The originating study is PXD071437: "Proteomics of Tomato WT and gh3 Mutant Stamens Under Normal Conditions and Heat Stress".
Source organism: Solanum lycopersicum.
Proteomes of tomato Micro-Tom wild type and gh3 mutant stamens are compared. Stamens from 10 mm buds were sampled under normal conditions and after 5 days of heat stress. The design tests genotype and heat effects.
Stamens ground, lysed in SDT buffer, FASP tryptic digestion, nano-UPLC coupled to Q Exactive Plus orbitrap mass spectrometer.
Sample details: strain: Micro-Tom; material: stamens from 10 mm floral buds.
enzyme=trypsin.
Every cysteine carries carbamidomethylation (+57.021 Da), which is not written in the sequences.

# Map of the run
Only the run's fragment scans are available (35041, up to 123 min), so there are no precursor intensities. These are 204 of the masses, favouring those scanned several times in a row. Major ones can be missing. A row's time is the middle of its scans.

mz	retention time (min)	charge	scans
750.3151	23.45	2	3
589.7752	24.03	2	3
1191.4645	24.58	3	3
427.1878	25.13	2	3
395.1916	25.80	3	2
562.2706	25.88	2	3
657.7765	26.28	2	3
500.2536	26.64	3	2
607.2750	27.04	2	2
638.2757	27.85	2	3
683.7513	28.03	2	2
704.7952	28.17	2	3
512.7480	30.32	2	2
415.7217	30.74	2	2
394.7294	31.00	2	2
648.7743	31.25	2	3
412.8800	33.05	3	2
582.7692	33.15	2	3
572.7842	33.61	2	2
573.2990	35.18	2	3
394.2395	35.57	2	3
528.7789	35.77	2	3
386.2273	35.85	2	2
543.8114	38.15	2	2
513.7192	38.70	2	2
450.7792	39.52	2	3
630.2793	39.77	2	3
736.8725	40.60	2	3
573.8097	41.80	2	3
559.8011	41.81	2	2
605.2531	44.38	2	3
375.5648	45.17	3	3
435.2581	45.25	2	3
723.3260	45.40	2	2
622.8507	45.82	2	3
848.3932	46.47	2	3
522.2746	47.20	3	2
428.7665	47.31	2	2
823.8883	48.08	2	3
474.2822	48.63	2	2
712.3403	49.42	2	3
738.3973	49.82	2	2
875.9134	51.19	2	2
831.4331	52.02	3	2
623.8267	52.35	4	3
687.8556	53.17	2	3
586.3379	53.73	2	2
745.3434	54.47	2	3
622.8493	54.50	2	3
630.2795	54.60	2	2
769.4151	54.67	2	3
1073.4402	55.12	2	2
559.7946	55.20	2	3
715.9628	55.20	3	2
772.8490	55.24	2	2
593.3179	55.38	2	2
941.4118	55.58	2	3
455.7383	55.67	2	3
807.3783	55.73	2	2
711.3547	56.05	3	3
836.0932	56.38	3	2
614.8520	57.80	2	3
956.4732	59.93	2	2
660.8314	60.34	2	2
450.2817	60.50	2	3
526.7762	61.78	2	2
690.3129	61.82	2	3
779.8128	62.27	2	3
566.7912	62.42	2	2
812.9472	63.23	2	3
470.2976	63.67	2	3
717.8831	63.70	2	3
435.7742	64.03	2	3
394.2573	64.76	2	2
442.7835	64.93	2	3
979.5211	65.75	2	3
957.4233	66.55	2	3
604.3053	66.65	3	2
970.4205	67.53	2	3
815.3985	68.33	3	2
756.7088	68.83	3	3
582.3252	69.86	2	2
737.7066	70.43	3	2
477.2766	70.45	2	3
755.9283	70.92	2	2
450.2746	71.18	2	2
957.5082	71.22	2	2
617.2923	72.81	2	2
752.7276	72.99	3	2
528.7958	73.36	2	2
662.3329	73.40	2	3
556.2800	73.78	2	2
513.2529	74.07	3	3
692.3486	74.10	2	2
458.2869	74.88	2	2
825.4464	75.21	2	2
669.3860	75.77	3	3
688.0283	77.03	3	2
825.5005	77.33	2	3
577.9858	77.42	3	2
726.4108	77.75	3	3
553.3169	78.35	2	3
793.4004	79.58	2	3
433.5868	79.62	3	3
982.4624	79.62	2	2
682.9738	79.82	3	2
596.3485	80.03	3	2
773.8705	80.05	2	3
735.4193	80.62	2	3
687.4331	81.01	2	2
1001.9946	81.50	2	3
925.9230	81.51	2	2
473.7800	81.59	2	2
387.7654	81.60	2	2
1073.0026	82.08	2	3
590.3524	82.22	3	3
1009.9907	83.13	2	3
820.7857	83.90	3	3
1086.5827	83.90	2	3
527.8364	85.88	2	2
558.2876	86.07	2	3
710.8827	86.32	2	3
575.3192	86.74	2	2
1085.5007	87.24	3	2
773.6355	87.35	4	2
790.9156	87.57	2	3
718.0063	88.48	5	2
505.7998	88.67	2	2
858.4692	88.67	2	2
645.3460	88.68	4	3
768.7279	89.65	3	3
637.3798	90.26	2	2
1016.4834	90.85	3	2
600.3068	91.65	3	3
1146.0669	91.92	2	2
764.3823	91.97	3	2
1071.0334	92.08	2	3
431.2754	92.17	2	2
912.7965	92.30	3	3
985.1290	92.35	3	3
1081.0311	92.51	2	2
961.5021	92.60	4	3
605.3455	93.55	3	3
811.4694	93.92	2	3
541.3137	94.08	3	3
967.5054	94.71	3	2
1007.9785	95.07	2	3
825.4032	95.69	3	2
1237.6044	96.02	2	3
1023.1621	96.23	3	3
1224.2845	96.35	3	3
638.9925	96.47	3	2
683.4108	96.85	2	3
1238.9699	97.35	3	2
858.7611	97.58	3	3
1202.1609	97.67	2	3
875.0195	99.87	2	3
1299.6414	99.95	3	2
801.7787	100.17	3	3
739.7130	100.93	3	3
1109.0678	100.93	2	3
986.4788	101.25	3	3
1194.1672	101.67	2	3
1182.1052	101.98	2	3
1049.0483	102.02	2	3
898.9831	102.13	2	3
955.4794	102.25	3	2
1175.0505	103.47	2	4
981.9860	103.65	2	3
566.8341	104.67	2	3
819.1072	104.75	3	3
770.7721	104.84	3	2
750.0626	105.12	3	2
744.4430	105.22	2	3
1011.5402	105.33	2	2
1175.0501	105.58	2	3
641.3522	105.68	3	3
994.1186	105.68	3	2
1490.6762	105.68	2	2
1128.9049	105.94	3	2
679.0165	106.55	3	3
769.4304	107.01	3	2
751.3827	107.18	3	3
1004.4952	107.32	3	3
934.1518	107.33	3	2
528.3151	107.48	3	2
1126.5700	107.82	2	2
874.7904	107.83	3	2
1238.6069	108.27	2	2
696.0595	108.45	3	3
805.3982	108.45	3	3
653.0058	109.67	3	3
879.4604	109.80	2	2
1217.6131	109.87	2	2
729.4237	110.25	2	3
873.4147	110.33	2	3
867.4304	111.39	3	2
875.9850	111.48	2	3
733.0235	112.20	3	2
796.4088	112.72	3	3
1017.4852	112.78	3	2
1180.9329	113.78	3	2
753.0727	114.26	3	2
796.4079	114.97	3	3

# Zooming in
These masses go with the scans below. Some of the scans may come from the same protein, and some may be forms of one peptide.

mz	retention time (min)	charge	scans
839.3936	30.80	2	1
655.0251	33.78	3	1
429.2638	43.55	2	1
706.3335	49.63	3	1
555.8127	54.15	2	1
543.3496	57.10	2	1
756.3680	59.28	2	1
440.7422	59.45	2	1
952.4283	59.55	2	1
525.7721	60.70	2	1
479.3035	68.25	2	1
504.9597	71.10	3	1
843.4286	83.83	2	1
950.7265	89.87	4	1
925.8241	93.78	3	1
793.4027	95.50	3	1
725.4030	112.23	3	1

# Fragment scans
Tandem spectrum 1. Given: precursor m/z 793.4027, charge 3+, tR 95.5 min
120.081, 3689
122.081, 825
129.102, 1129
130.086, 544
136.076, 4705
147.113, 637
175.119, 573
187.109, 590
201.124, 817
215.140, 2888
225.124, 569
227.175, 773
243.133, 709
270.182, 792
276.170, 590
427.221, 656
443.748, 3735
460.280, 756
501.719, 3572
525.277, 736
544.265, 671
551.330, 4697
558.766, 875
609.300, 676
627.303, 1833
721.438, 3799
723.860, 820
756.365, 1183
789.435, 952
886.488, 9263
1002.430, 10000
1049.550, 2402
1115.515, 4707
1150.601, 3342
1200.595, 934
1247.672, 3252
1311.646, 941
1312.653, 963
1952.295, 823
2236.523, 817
Rank 1: AQDRDGLMDLLTYPTVEEAIK
Certainty: strong, 90%
Alternative assignments: none in contention
Source protein: Chorismate mutase (A0A3Q7FBA0)
Fragment assignments:
y1: 147.113
y4: 460.280
y7: 789.435
y8: 886.488
y8²⁺: 443.748
y9: 1049.550
y9²⁺: 525.277
y10: 1150.601
b7: 756.365
b9: 1002.430
b9²⁺: 501.719
b10: 1115.515
y1-H2O: 129.102
y1-NH3: 130.086
b12-H2O: 1311.646
internal TV: 201.124
internal LT: 215.140
internal LL: 227.175
internal PTVE: 427.221
internal PTVEEA: 627.303
imm Y: 136.076
b12-H2O isotope: 1312.653

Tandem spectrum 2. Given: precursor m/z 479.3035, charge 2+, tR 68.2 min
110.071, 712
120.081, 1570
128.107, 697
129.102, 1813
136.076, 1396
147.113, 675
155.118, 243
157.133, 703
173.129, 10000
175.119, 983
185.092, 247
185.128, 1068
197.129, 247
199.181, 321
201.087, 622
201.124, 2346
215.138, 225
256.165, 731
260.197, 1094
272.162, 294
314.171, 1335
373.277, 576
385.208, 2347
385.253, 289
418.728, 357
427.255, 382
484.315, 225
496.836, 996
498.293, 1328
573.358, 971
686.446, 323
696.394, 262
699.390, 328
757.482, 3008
Rank 1: TVAIAEIIK
Certainty: very strong, 99%
Alternative assignments: none in contention
Source protein: DNA/RNA-binding protein Alba-like domain-containing protein (LOC101258492, A0A3Q7I850)
Fragment assignments:
y1: 147.113
y2: 260.197
y3: 373.277
y5: 573.358
y6: 686.446
y7: 757.482
b2: 201.124
b3: 272.162
y1-H2O: 129.102
y4-H2O: 484.315
a2: 173.129
internal AI-CO: 157.133
internal AI: 185.128
internal AE: 201.087
internal AIA: 256.165
internal IAE: 314.171
internal AIAE: 385.208
internal IAEI: 427.255

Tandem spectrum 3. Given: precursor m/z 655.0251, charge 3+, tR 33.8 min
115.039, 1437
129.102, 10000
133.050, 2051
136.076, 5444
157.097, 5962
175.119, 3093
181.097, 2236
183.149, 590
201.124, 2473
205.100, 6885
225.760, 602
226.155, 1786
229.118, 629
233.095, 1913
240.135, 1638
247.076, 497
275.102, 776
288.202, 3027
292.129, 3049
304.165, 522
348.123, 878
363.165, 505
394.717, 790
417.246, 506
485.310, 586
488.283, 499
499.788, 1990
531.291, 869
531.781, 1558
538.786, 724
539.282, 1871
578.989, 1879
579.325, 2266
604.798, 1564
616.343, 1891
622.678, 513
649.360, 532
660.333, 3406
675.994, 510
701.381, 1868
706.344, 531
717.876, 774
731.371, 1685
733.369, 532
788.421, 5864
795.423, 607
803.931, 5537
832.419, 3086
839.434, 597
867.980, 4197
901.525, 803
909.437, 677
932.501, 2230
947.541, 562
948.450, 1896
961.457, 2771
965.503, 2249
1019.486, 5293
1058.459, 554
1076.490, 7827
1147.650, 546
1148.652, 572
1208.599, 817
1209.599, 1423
Rank 1: VEKPRPEEPIKENEIR
Certainty: very strong, 99%
Alternative assignments: none in contention
Source protein: DNA/RNA-binding protein Alba-like domain-containing protein (LOC101258492, A0A3Q7I850)
Fragment assignments:
y1: 175.119
y2: 288.202
y3: 417.246
y4: 531.291
y5: 660.333
y6: 788.421
y6²⁺: 394.717
y7: 901.525
y8²⁺: 499.788
y13²⁺: 803.931
y14²⁺: 867.980
y14³⁺: 578.989
y15²⁺: 932.501
b2: 229.118
b8: 965.503
b9²⁺: 531.781
y13-NH3²⁺: 795.423
b10-H2O²⁺: 579.325
a2: 201.124
prec-NH3³⁺: 649.360
Looks chimeric with: YQACSPETLNK (2+, m/z 655.81): b2 292.129, b3 363.165, y6 701.381, y8 948.450, y9 1019.486

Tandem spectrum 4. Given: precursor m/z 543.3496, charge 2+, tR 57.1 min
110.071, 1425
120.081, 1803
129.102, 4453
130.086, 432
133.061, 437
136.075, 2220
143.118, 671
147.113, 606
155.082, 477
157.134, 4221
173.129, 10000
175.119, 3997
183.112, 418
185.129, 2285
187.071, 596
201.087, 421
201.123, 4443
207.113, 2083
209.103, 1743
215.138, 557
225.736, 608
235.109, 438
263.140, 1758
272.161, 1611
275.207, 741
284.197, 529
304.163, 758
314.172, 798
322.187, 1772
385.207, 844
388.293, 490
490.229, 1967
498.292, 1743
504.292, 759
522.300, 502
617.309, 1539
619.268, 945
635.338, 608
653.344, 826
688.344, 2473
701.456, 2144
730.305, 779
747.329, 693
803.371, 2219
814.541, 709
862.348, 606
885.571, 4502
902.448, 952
Against scan 2, this peptide measures about 128.09 Da heavier. The peaks in common include scan 2's b2, b3 and y1. Moved by the same mass: that scan's y2 to 388.293 (y3 here), y5 to 701.456 (y6 here), y6 to 814.541 (y7 here), y7 to 885.571 (y8 here).
Rank 1: TVAIAEIIKK
Certainty: very strong, 99%
Alternative assignments: none in contention
Source protein: DNA/RNA-binding protein Alba-like domain-containing protein (LOC101258492, A0A3Q7I850)
Fragment assignments:
y1: 147.113
y2: 275.207
y3: 388.293
y6: 701.456
y7: 814.541
y8: 885.571
b2: 201.123
b3: 272.161
y1-H2O: 129.102
y1-NH3: 130.086
b2-H2O: 183.112
a2: 173.129
internal IAE: 314.172
internal AIAE: 385.207
Looks chimeric with: ALVDAPDMVR (2+, m/z 543.78): y1 175.119, b2 185.129, b3 284.197, y5 617.309, y6 688.344, y7 803.371

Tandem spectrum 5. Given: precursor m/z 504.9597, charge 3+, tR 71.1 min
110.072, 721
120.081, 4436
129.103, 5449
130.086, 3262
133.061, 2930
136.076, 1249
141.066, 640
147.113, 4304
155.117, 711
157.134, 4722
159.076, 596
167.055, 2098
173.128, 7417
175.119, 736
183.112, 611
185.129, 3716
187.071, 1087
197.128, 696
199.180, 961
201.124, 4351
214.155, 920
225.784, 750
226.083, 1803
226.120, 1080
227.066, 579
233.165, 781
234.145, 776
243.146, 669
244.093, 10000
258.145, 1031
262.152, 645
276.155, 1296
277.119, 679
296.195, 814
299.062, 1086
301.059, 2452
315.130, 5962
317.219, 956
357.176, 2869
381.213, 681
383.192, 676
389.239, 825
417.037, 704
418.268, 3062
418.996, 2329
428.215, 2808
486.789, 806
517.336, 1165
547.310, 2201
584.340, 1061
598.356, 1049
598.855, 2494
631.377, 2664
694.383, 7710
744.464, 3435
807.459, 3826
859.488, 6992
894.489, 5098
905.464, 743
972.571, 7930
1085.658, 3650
Rank 1: IADQLLDLNKLEK
Certainty: very strong, 99%
Alternative assignments: none in contention
Source protein: Large ribosomal subunit protein bL12c (LOC101263560, A0A3Q7FD59)
Fragment assignments:
y1: 147.113
y2: 276.155
y3: 389.239
y4: 517.336
y5: 631.377
y6: 744.464
y7: 859.488
y8: 972.571
y8²⁺: 486.789
y9: 1085.658
b2: 185.129
b4: 428.215
y1-H2O: 129.103
y1-NH3: 130.086
y2-H2O: 258.145
y10-H2O²⁺: 598.356
a2: 157.134
internal ADQ: 315.130
internal DQL: 357.176

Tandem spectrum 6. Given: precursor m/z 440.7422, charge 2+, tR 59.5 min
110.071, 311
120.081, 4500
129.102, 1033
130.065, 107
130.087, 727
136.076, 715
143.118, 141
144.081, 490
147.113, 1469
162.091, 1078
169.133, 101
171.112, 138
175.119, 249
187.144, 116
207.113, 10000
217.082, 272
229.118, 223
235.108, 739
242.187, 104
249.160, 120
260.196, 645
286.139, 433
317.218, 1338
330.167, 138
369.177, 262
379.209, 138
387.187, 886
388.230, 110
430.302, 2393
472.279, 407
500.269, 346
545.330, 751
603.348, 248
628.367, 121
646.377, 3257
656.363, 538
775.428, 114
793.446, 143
Rank 1: SFTDLGLK
Certainty: very strong, 99%
Alternative assignments: none in contention
Source protein: Large ribosomal subunit protein bL12c (LOC101263560, A0A3Q7FD59)
Fragment assignments:
y1: 147.113
y2: 260.196
y3: 317.218
y4: 430.302
y5: 545.330
y6: 646.377
y7: 793.446
b2: 235.108
y1-H2O: 129.102
y1-NH3: 130.087
y2-H2O: 242.187
y6-H2O: 628.367
y7-H2O: 775.428
a2: 207.113
internal LG-CO: 143.118
internal LG: 171.112
internal TD: 217.082
internal DL: 229.118
internal DLG: 286.139
internal TDL: 330.167
internal TDLG: 387.187
imm F: 120.081

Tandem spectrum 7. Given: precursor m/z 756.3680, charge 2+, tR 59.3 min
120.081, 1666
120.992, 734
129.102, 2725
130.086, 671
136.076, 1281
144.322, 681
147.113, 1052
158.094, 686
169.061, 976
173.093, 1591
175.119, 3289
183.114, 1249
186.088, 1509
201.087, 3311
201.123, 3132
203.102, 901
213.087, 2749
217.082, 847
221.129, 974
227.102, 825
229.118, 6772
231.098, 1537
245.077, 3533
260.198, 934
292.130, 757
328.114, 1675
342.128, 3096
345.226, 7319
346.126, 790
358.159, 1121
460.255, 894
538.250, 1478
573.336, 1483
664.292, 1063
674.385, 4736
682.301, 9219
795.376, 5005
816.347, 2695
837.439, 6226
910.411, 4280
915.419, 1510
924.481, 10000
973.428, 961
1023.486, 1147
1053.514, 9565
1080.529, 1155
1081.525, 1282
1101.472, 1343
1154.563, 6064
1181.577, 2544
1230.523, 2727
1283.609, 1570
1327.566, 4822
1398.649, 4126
Rank 1: IDETESYTLDGIR
Certainty: very strong, 99%
Alternative assignments: none in contention
Source protein: Chorismate mutase (A0A3Q7FBA0)
Fragment assignments:
y1: 175.119
y3: 345.226
y4: 460.255
y5: 573.336
y6: 674.385
y7: 837.439
y8: 924.481
y9: 1053.514
y10: 1154.563
y11: 1283.609
y12: 1398.649
b2: 229.118
b3: 358.159
y1-NH3: 158.094
a2: 201.123
internal ET-CO: 203.102
internal ET-H2O: 213.087
internal ES: 217.082
internal ET: 231.098
internal DE: 245.077
internal DET-H2O: 328.114
internal DET: 346.126
imm Y: 136.076

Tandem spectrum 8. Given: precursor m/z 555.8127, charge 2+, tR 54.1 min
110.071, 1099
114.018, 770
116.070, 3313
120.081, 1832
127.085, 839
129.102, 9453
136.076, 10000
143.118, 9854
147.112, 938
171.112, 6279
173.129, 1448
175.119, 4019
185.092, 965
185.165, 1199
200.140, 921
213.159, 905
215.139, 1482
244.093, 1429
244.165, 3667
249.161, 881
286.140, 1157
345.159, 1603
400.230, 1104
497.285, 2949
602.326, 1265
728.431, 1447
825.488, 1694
Rank 1: GLDPTINGVKP
Certainty: moderate, 80%
Alternative assignments: anything else (very weak, 20%)
Source protein: AMMECR1 domain-containing protein (LOC101264080, A0A3Q7JHX4), if the peptide is right
Fragment assignments:
y1: 116.070
y2: 244.165
y7: 728.431
y8: 825.488
b2: 171.112
b3: 286.140
a2: 143.118

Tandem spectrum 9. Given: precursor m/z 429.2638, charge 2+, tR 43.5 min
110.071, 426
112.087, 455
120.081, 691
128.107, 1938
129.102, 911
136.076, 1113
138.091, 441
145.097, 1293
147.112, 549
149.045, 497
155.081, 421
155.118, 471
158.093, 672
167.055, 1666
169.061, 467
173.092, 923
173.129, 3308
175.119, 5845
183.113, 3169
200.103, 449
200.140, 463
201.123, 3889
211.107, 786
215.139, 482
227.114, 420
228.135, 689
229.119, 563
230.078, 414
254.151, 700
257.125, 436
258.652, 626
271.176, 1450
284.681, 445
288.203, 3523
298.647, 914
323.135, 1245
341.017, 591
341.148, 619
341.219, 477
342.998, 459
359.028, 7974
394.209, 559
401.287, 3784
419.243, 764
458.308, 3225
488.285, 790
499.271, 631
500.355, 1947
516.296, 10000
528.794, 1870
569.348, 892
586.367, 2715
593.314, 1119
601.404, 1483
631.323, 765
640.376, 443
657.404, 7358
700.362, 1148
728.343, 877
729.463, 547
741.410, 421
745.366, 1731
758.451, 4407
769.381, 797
Rank 1: VTAQGLIR
Certainty: very strong, 99%
Alternative assignments: none in contention
Source protein: DNA/RNA-binding protein Alba-like domain-containing protein (LOC101258492, A0A3Q7I850)
Fragment assignments:
y1: 175.119
y2: 288.203
y3: 401.287
y4: 458.308
y5: 586.367
y6: 657.404
y7: 758.451
b2: 201.123
y1-NH3: 158.093
y2-NH3: 271.176
y6-NH3: 640.376
b2-H2O: 183.113
b3-H2O: 254.151
a2: 173.129
internal TA-CO: 145.097
internal TA-H2O: 155.081
internal TA: 173.092
internal AQ: 200.103
internal AQG: 257.125
imm R-NH3: 112.087
Looks chimeric with: LNDPMIR (2+, m/z 429.73): b2 228.135, y3 419.243, y4 516.296, y5 631.323, y6 745.366

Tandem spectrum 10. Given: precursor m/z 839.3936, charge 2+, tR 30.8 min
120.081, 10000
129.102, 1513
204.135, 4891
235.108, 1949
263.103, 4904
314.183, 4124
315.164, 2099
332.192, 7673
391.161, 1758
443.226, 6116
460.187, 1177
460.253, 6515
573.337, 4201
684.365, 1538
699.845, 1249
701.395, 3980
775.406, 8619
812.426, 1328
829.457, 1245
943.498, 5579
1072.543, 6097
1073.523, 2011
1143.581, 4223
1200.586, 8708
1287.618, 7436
Rank 1: FDQSGAENQQLQQGK
Certainty: very strong, 99%
Alternative assignments: none in contention
Source protein: DNA/RNA-binding protein Alba-like domain-containing protein (LOC101258492, A0A3Q7I850)
Fragment assignments:
y2: 204.135
y3: 332.192
y4: 460.253
y5: 573.337
y6: 701.395
y7: 829.457
y8: 943.498
y9: 1072.543
y10: 1143.581
y11: 1200.586
y12: 1287.618
b2: 263.103
b3: 391.161
y1-H2O: 129.102
y3-H2O: 314.183
y3-NH3: 315.164
y4-NH3: 443.226
y6-NH3: 684.365
y7-NH3: 812.426
y13-NH3²⁺: 699.845
b4-H2O: 460.187
a2: 235.108
imm F: 120.081

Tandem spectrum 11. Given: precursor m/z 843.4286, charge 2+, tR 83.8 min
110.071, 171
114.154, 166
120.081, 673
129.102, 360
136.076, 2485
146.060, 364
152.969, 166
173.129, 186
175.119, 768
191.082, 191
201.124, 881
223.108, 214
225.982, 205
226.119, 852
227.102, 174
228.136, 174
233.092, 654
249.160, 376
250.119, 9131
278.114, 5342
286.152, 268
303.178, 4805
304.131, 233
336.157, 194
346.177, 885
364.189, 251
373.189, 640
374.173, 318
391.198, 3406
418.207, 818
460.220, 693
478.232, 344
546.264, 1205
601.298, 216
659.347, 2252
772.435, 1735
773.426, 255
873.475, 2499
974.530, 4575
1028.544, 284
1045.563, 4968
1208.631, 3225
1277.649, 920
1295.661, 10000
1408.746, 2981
Rank 1: NYISYATTLLQDQR
Certainty: very strong, 99%
Alternative assignments: none in contention
Source protein: DNA/RNA-binding protein Alba-like domain-containing protein (LOC101258492, A0A3Q7I850)
Fragment assignments:
y1: 175.119
y2: 303.178
y3: 418.207
y4: 546.264
y5: 659.347
y6: 772.435
y7: 873.475
y8: 974.530
y9: 1045.563
y10: 1208.631
y11: 1295.661
y12: 1408.746
b2: 278.114
b3: 391.198
b4: 478.232
y2-NH3: 286.152
y9-NH3: 1028.544
y11-H2O: 1277.649
b3-H2O: 373.189
b3-NH3: 374.173
b4-H2O: 460.220
a2: 250.119
internal IS-CO: 173.129
internal IS: 201.124
internal YAT: 336.157
internal YIS-H2O: 346.177
internal YIS: 364.189
imm Y: 136.076

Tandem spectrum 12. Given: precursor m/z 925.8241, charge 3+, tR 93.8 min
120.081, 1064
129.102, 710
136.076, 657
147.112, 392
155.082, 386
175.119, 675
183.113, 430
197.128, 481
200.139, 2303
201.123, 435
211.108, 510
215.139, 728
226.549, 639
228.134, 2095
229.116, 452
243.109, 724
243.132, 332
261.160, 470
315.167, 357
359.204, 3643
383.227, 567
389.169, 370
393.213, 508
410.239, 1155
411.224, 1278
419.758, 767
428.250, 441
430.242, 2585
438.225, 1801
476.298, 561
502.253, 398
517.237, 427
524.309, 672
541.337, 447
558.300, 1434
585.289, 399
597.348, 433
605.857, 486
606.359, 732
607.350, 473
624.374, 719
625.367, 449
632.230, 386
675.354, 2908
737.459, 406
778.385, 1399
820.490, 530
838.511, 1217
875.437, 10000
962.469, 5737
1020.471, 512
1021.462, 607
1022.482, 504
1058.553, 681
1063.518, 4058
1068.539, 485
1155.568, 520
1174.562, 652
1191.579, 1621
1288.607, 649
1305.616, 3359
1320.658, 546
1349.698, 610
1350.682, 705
Rank 1: QVSLITITLSTAELNQTSPGYQAPSR
Certainty: very strong, 99%
Alternative assignments: none in contention
Source protein: DNA/RNA-binding protein Alba-like domain-containing protein (LOC101258492, A0A3Q7I850)
Fragment assignments:
y1: 175.119
y3: 359.204
y4: 430.242
y5: 558.300
y7: 778.385
y8: 875.437
y8²⁺: 438.225
y9: 962.469
y10: 1063.518
y11: 1191.579
y12: 1305.616
b2: 228.134
b3: 315.167
b4: 428.250
b5: 541.337
b2-NH3: 211.108
b4-H2O: 410.239
b4-NH3: 411.224
b5-NH3: 524.309
b6-H2O: 624.374
b7-H2O: 737.459
b8-H2O: 838.511
a2: 200.139
internal PG: 155.082
internal SL-H2O: 183.113
internal IT-H2O: 197.128
internal SL: 201.123
internal IT: 215.139
internal NQ: 243.109
internal EL: 243.132
internal STAE: 389.169
internal PGYQA: 517.237
imm Y: 136.076

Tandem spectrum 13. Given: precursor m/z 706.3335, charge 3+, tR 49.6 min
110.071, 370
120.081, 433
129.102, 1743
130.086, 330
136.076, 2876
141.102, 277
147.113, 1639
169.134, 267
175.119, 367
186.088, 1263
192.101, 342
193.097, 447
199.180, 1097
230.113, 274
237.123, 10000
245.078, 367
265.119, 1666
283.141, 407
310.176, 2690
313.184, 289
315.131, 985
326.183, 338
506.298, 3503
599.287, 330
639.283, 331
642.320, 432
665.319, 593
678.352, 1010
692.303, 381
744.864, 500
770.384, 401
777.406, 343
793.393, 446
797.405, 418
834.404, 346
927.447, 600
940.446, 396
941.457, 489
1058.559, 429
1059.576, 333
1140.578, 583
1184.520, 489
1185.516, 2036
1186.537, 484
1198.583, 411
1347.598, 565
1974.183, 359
Rank 1: TYGQELNNGPEHVGDPVYK
Certainty: very strong, 99%
Alternative assignments: none in contention
Source protein: Chorismate mutase (A0A3Q7FBA0)
Fragment assignments:
y1: 147.113
y2: 310.176
y4: 506.298
y6: 678.352
y7: 777.406
y10: 1140.578
y11²⁺: 599.287
y15²⁺: 834.404
b2: 265.119
y1-H2O: 129.102
y1-NH3: 130.086
b11-H2O: 1185.516
a2: 237.123
internal GQ: 186.088
internal GQE: 315.131
imm H: 110.071
imm Y: 136.076

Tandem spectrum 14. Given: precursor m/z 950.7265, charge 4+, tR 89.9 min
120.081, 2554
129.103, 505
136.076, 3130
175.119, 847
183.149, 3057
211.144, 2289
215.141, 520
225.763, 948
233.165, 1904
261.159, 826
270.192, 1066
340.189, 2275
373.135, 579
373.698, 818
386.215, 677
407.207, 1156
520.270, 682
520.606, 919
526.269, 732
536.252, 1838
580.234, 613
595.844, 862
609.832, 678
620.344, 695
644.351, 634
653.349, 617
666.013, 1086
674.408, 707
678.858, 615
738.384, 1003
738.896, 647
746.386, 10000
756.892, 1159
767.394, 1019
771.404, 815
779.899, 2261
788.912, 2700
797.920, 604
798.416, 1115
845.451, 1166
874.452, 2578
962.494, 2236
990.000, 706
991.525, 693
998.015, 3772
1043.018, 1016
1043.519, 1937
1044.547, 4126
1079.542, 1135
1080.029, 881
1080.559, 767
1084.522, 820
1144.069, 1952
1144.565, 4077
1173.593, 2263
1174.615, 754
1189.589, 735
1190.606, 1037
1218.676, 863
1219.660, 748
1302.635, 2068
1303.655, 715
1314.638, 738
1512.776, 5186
Rank 1: RIPGLHQDTSISSTTITDAYEPLEEGLQPLEMTR isolated at M+1
Certainty: very strong, 99%
Alternative assignments: none in contention
Source protein: DNA/RNA-binding protein Alba-like domain-containing protein (LOC101258492, A0A3Q7I850)
Fragment assignments:
y1: 175.119
y3: 407.207
y4: 536.252
y6: 746.386
y6²⁺: 373.698
y7: 874.452
y9: 1044.547
y10: 1173.593
y11: 1302.635
y13: 1512.776
y13²⁺: 756.892
b2: 270.192
b6: 674.408
b9³⁺: 340.189
b11: 1218.676
b11²⁺: 609.832
b12²⁺: 653.349
b15²⁺: 797.920
b18²⁺: 962.494
b19²⁺: 998.015
b20²⁺: 1079.542
b21²⁺: 1144.069
y20-H2O²⁺: 1144.565
b12-H2O²⁺: 644.351
b14-H2O²⁺: 738.384
b15-H2O²⁺: 788.912
b16-H2O²⁺: 845.451
internal IP-CO: 183.149
internal IP: 211.144
internal TI: 215.141
imm Y: 136.076
b15²⁺ isotope: 798.416

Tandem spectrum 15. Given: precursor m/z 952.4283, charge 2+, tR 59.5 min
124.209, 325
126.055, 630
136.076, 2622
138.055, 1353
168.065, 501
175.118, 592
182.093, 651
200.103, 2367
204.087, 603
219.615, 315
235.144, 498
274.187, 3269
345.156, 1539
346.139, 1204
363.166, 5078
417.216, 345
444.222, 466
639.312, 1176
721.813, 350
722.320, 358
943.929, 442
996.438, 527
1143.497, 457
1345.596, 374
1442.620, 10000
Rank 1: QAYVPSDFNQDSYDVR
Certainty: very strong, 99%
Alternative assignments: none in contention
Source protein: DNA/RNA-binding protein Alba-like domain-containing protein (LOC101258492, A0A3Q7I850)
Fragment assignments:
y1: 175.118
y2: 274.187
y5: 639.312
y8: 996.438
y9: 1143.497
y12: 1442.620
y12²⁺: 721.813
b2: 200.103
b3: 363.166
b2-H2O: 182.093
b3-H2O: 345.156
b3-NH3: 346.139
b4-H2O: 444.222
imm Y: 136.076
y12²⁺ isotope: 722.320

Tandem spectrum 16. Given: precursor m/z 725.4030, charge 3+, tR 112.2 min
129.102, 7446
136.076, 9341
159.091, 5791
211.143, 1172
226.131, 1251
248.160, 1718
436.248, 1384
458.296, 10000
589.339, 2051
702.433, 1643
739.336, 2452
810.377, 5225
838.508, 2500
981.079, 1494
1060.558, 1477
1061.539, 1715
Rank 1: IKPSLVAELYGDWIMPLTK
Certainty: strong, 90%
Alternative assignments: none in contention
Source protein: Chorismate mutase (A0A3Q7FBA0)
Fragment assignments:
y2: 248.160
y4: 458.296
y5: 589.339
y6: 702.433
y9: 1060.558
b8: 838.508
y1-H2O: 129.102
y7-NH3²⁺: 436.248
internal PL: 211.143
imm Y: 136.076
imm W: 159.091

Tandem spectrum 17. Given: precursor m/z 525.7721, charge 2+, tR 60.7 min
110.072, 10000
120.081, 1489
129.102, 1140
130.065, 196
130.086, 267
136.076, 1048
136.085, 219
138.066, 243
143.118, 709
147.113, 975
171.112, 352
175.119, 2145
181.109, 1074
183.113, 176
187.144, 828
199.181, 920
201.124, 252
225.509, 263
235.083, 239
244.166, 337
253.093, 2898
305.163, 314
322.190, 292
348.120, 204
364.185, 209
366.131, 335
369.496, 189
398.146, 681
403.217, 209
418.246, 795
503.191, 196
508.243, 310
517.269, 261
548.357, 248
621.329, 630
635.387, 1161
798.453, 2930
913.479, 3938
Rank 1: HDYSILFR
Certainty: very strong, 99%
Alternative assignments: none in contention
Source protein: Large ribosomal subunit protein bL12c (LOC101263560, A0A3Q7FD59)
Fragment assignments:
y1: 175.119
y2: 322.190
y4: 548.357
y5: 635.387
y6: 798.453
y7: 913.479
b2: 253.093
b4: 503.191
y2-NH3: 305.163
y3-NH3: 418.246
b2-H2O: 235.083
b3-H2O: 398.146
internal SI-H2O: 183.113
internal SI: 201.124
internal DYS-H2O: 348.120
internal YSI: 364.185
internal DYS: 366.131
imm H: 110.072
imm F: 120.081
imm Y: 136.076

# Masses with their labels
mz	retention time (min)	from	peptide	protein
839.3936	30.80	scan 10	FDQSGAENQQLQQGK	DNA/RNA-binding protein Alba-like domain-containing protein (A0A3Q7I850)
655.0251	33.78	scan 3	VEKPRPEEPIKENEIR	DNA/RNA-binding protein Alba-like domain-containing protein (A0A3Q7I850)
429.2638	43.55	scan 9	VTAQGLIR	DNA/RNA-binding protein Alba-like domain-containing protein (A0A3Q7I850)
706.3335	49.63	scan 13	TYGQELNNGPEHVGDPVYK	Chorismate mutase (A0A3Q7FBA0)
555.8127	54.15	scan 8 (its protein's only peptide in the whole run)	GLDPTINGVKP (uncertain)	AMMECR1 domain-containing protein (A0A3Q7JHX4), if the peptide is right (rests on one peptide)
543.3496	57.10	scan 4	TVAIAEIIKK	DNA/RNA-binding protein Alba-like domain-containing protein (A0A3Q7I850)
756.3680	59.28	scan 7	IDETESYTLDGIR	Chorismate mutase (A0A3Q7FBA0)
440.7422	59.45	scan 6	SFTDLGLK	Large ribosomal subunit protein bL12c (A0A3Q7FD59)
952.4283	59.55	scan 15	QAYVPSDFNQDSYDVR	DNA/RNA-binding protein Alba-like domain-containing protein (A0A3Q7I850)
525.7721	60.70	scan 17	HDYSILFR	Large ribosomal subunit protein bL12c (A0A3Q7FD59)
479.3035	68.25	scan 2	TVAIAEIIK	DNA/RNA-binding protein Alba-like domain-containing protein (A0A3Q7I850)
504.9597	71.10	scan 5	IADQLLDLNKLEK	Large ribosomal subunit protein bL12c (A0A3Q7FD59)
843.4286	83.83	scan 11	NYISYATTLLQDQR	DNA/RNA-binding protein Alba-like domain-containing protein (A0A3Q7I850)
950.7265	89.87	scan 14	RIPGLHQDTSISSTTITDAYEPLEEGLQPLEMTR isolated at M+1	DNA/RNA-binding protein Alba-like domain-containing protein (A0A3Q7I850)
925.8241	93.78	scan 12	QVSLITITLSTAELNQTSPGYQAPSR	DNA/RNA-binding protein Alba-like domain-containing protein (A0A3Q7I850)
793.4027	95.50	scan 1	AQDRDGLMDLLTYPTVEEAIK	Chorismate mutase (A0A3Q7FBA0)
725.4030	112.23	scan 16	IKPSLVAELYGDWIMPLTK	Chorismate mutase (A0A3Q7FBA0)

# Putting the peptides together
- Scans 1, 7, 13 and 16: 4 peptides of Chorismate mutase (A0A3Q7FBA0). These scans cover residues 16-28, 190-210 and 219-256 of its 268 residues.
- Scans 2, 3, 4, 9, 10, 11, 12, 14 and 15: 9 peptides of DNA/RNA-binding protein Alba-like domain-containing protein (LOC101258492, A0A3Q7I850). These scans cover residues 7-44 and 60-160 of its 298 residues.
- Scans 5, 6 and 17: 3 peptides of Large ribosomal subunit protein bL12c (LOC101263560, A0A3Q7FD59). These scans cover residues 40-60 and 120-127 of its 166 residues.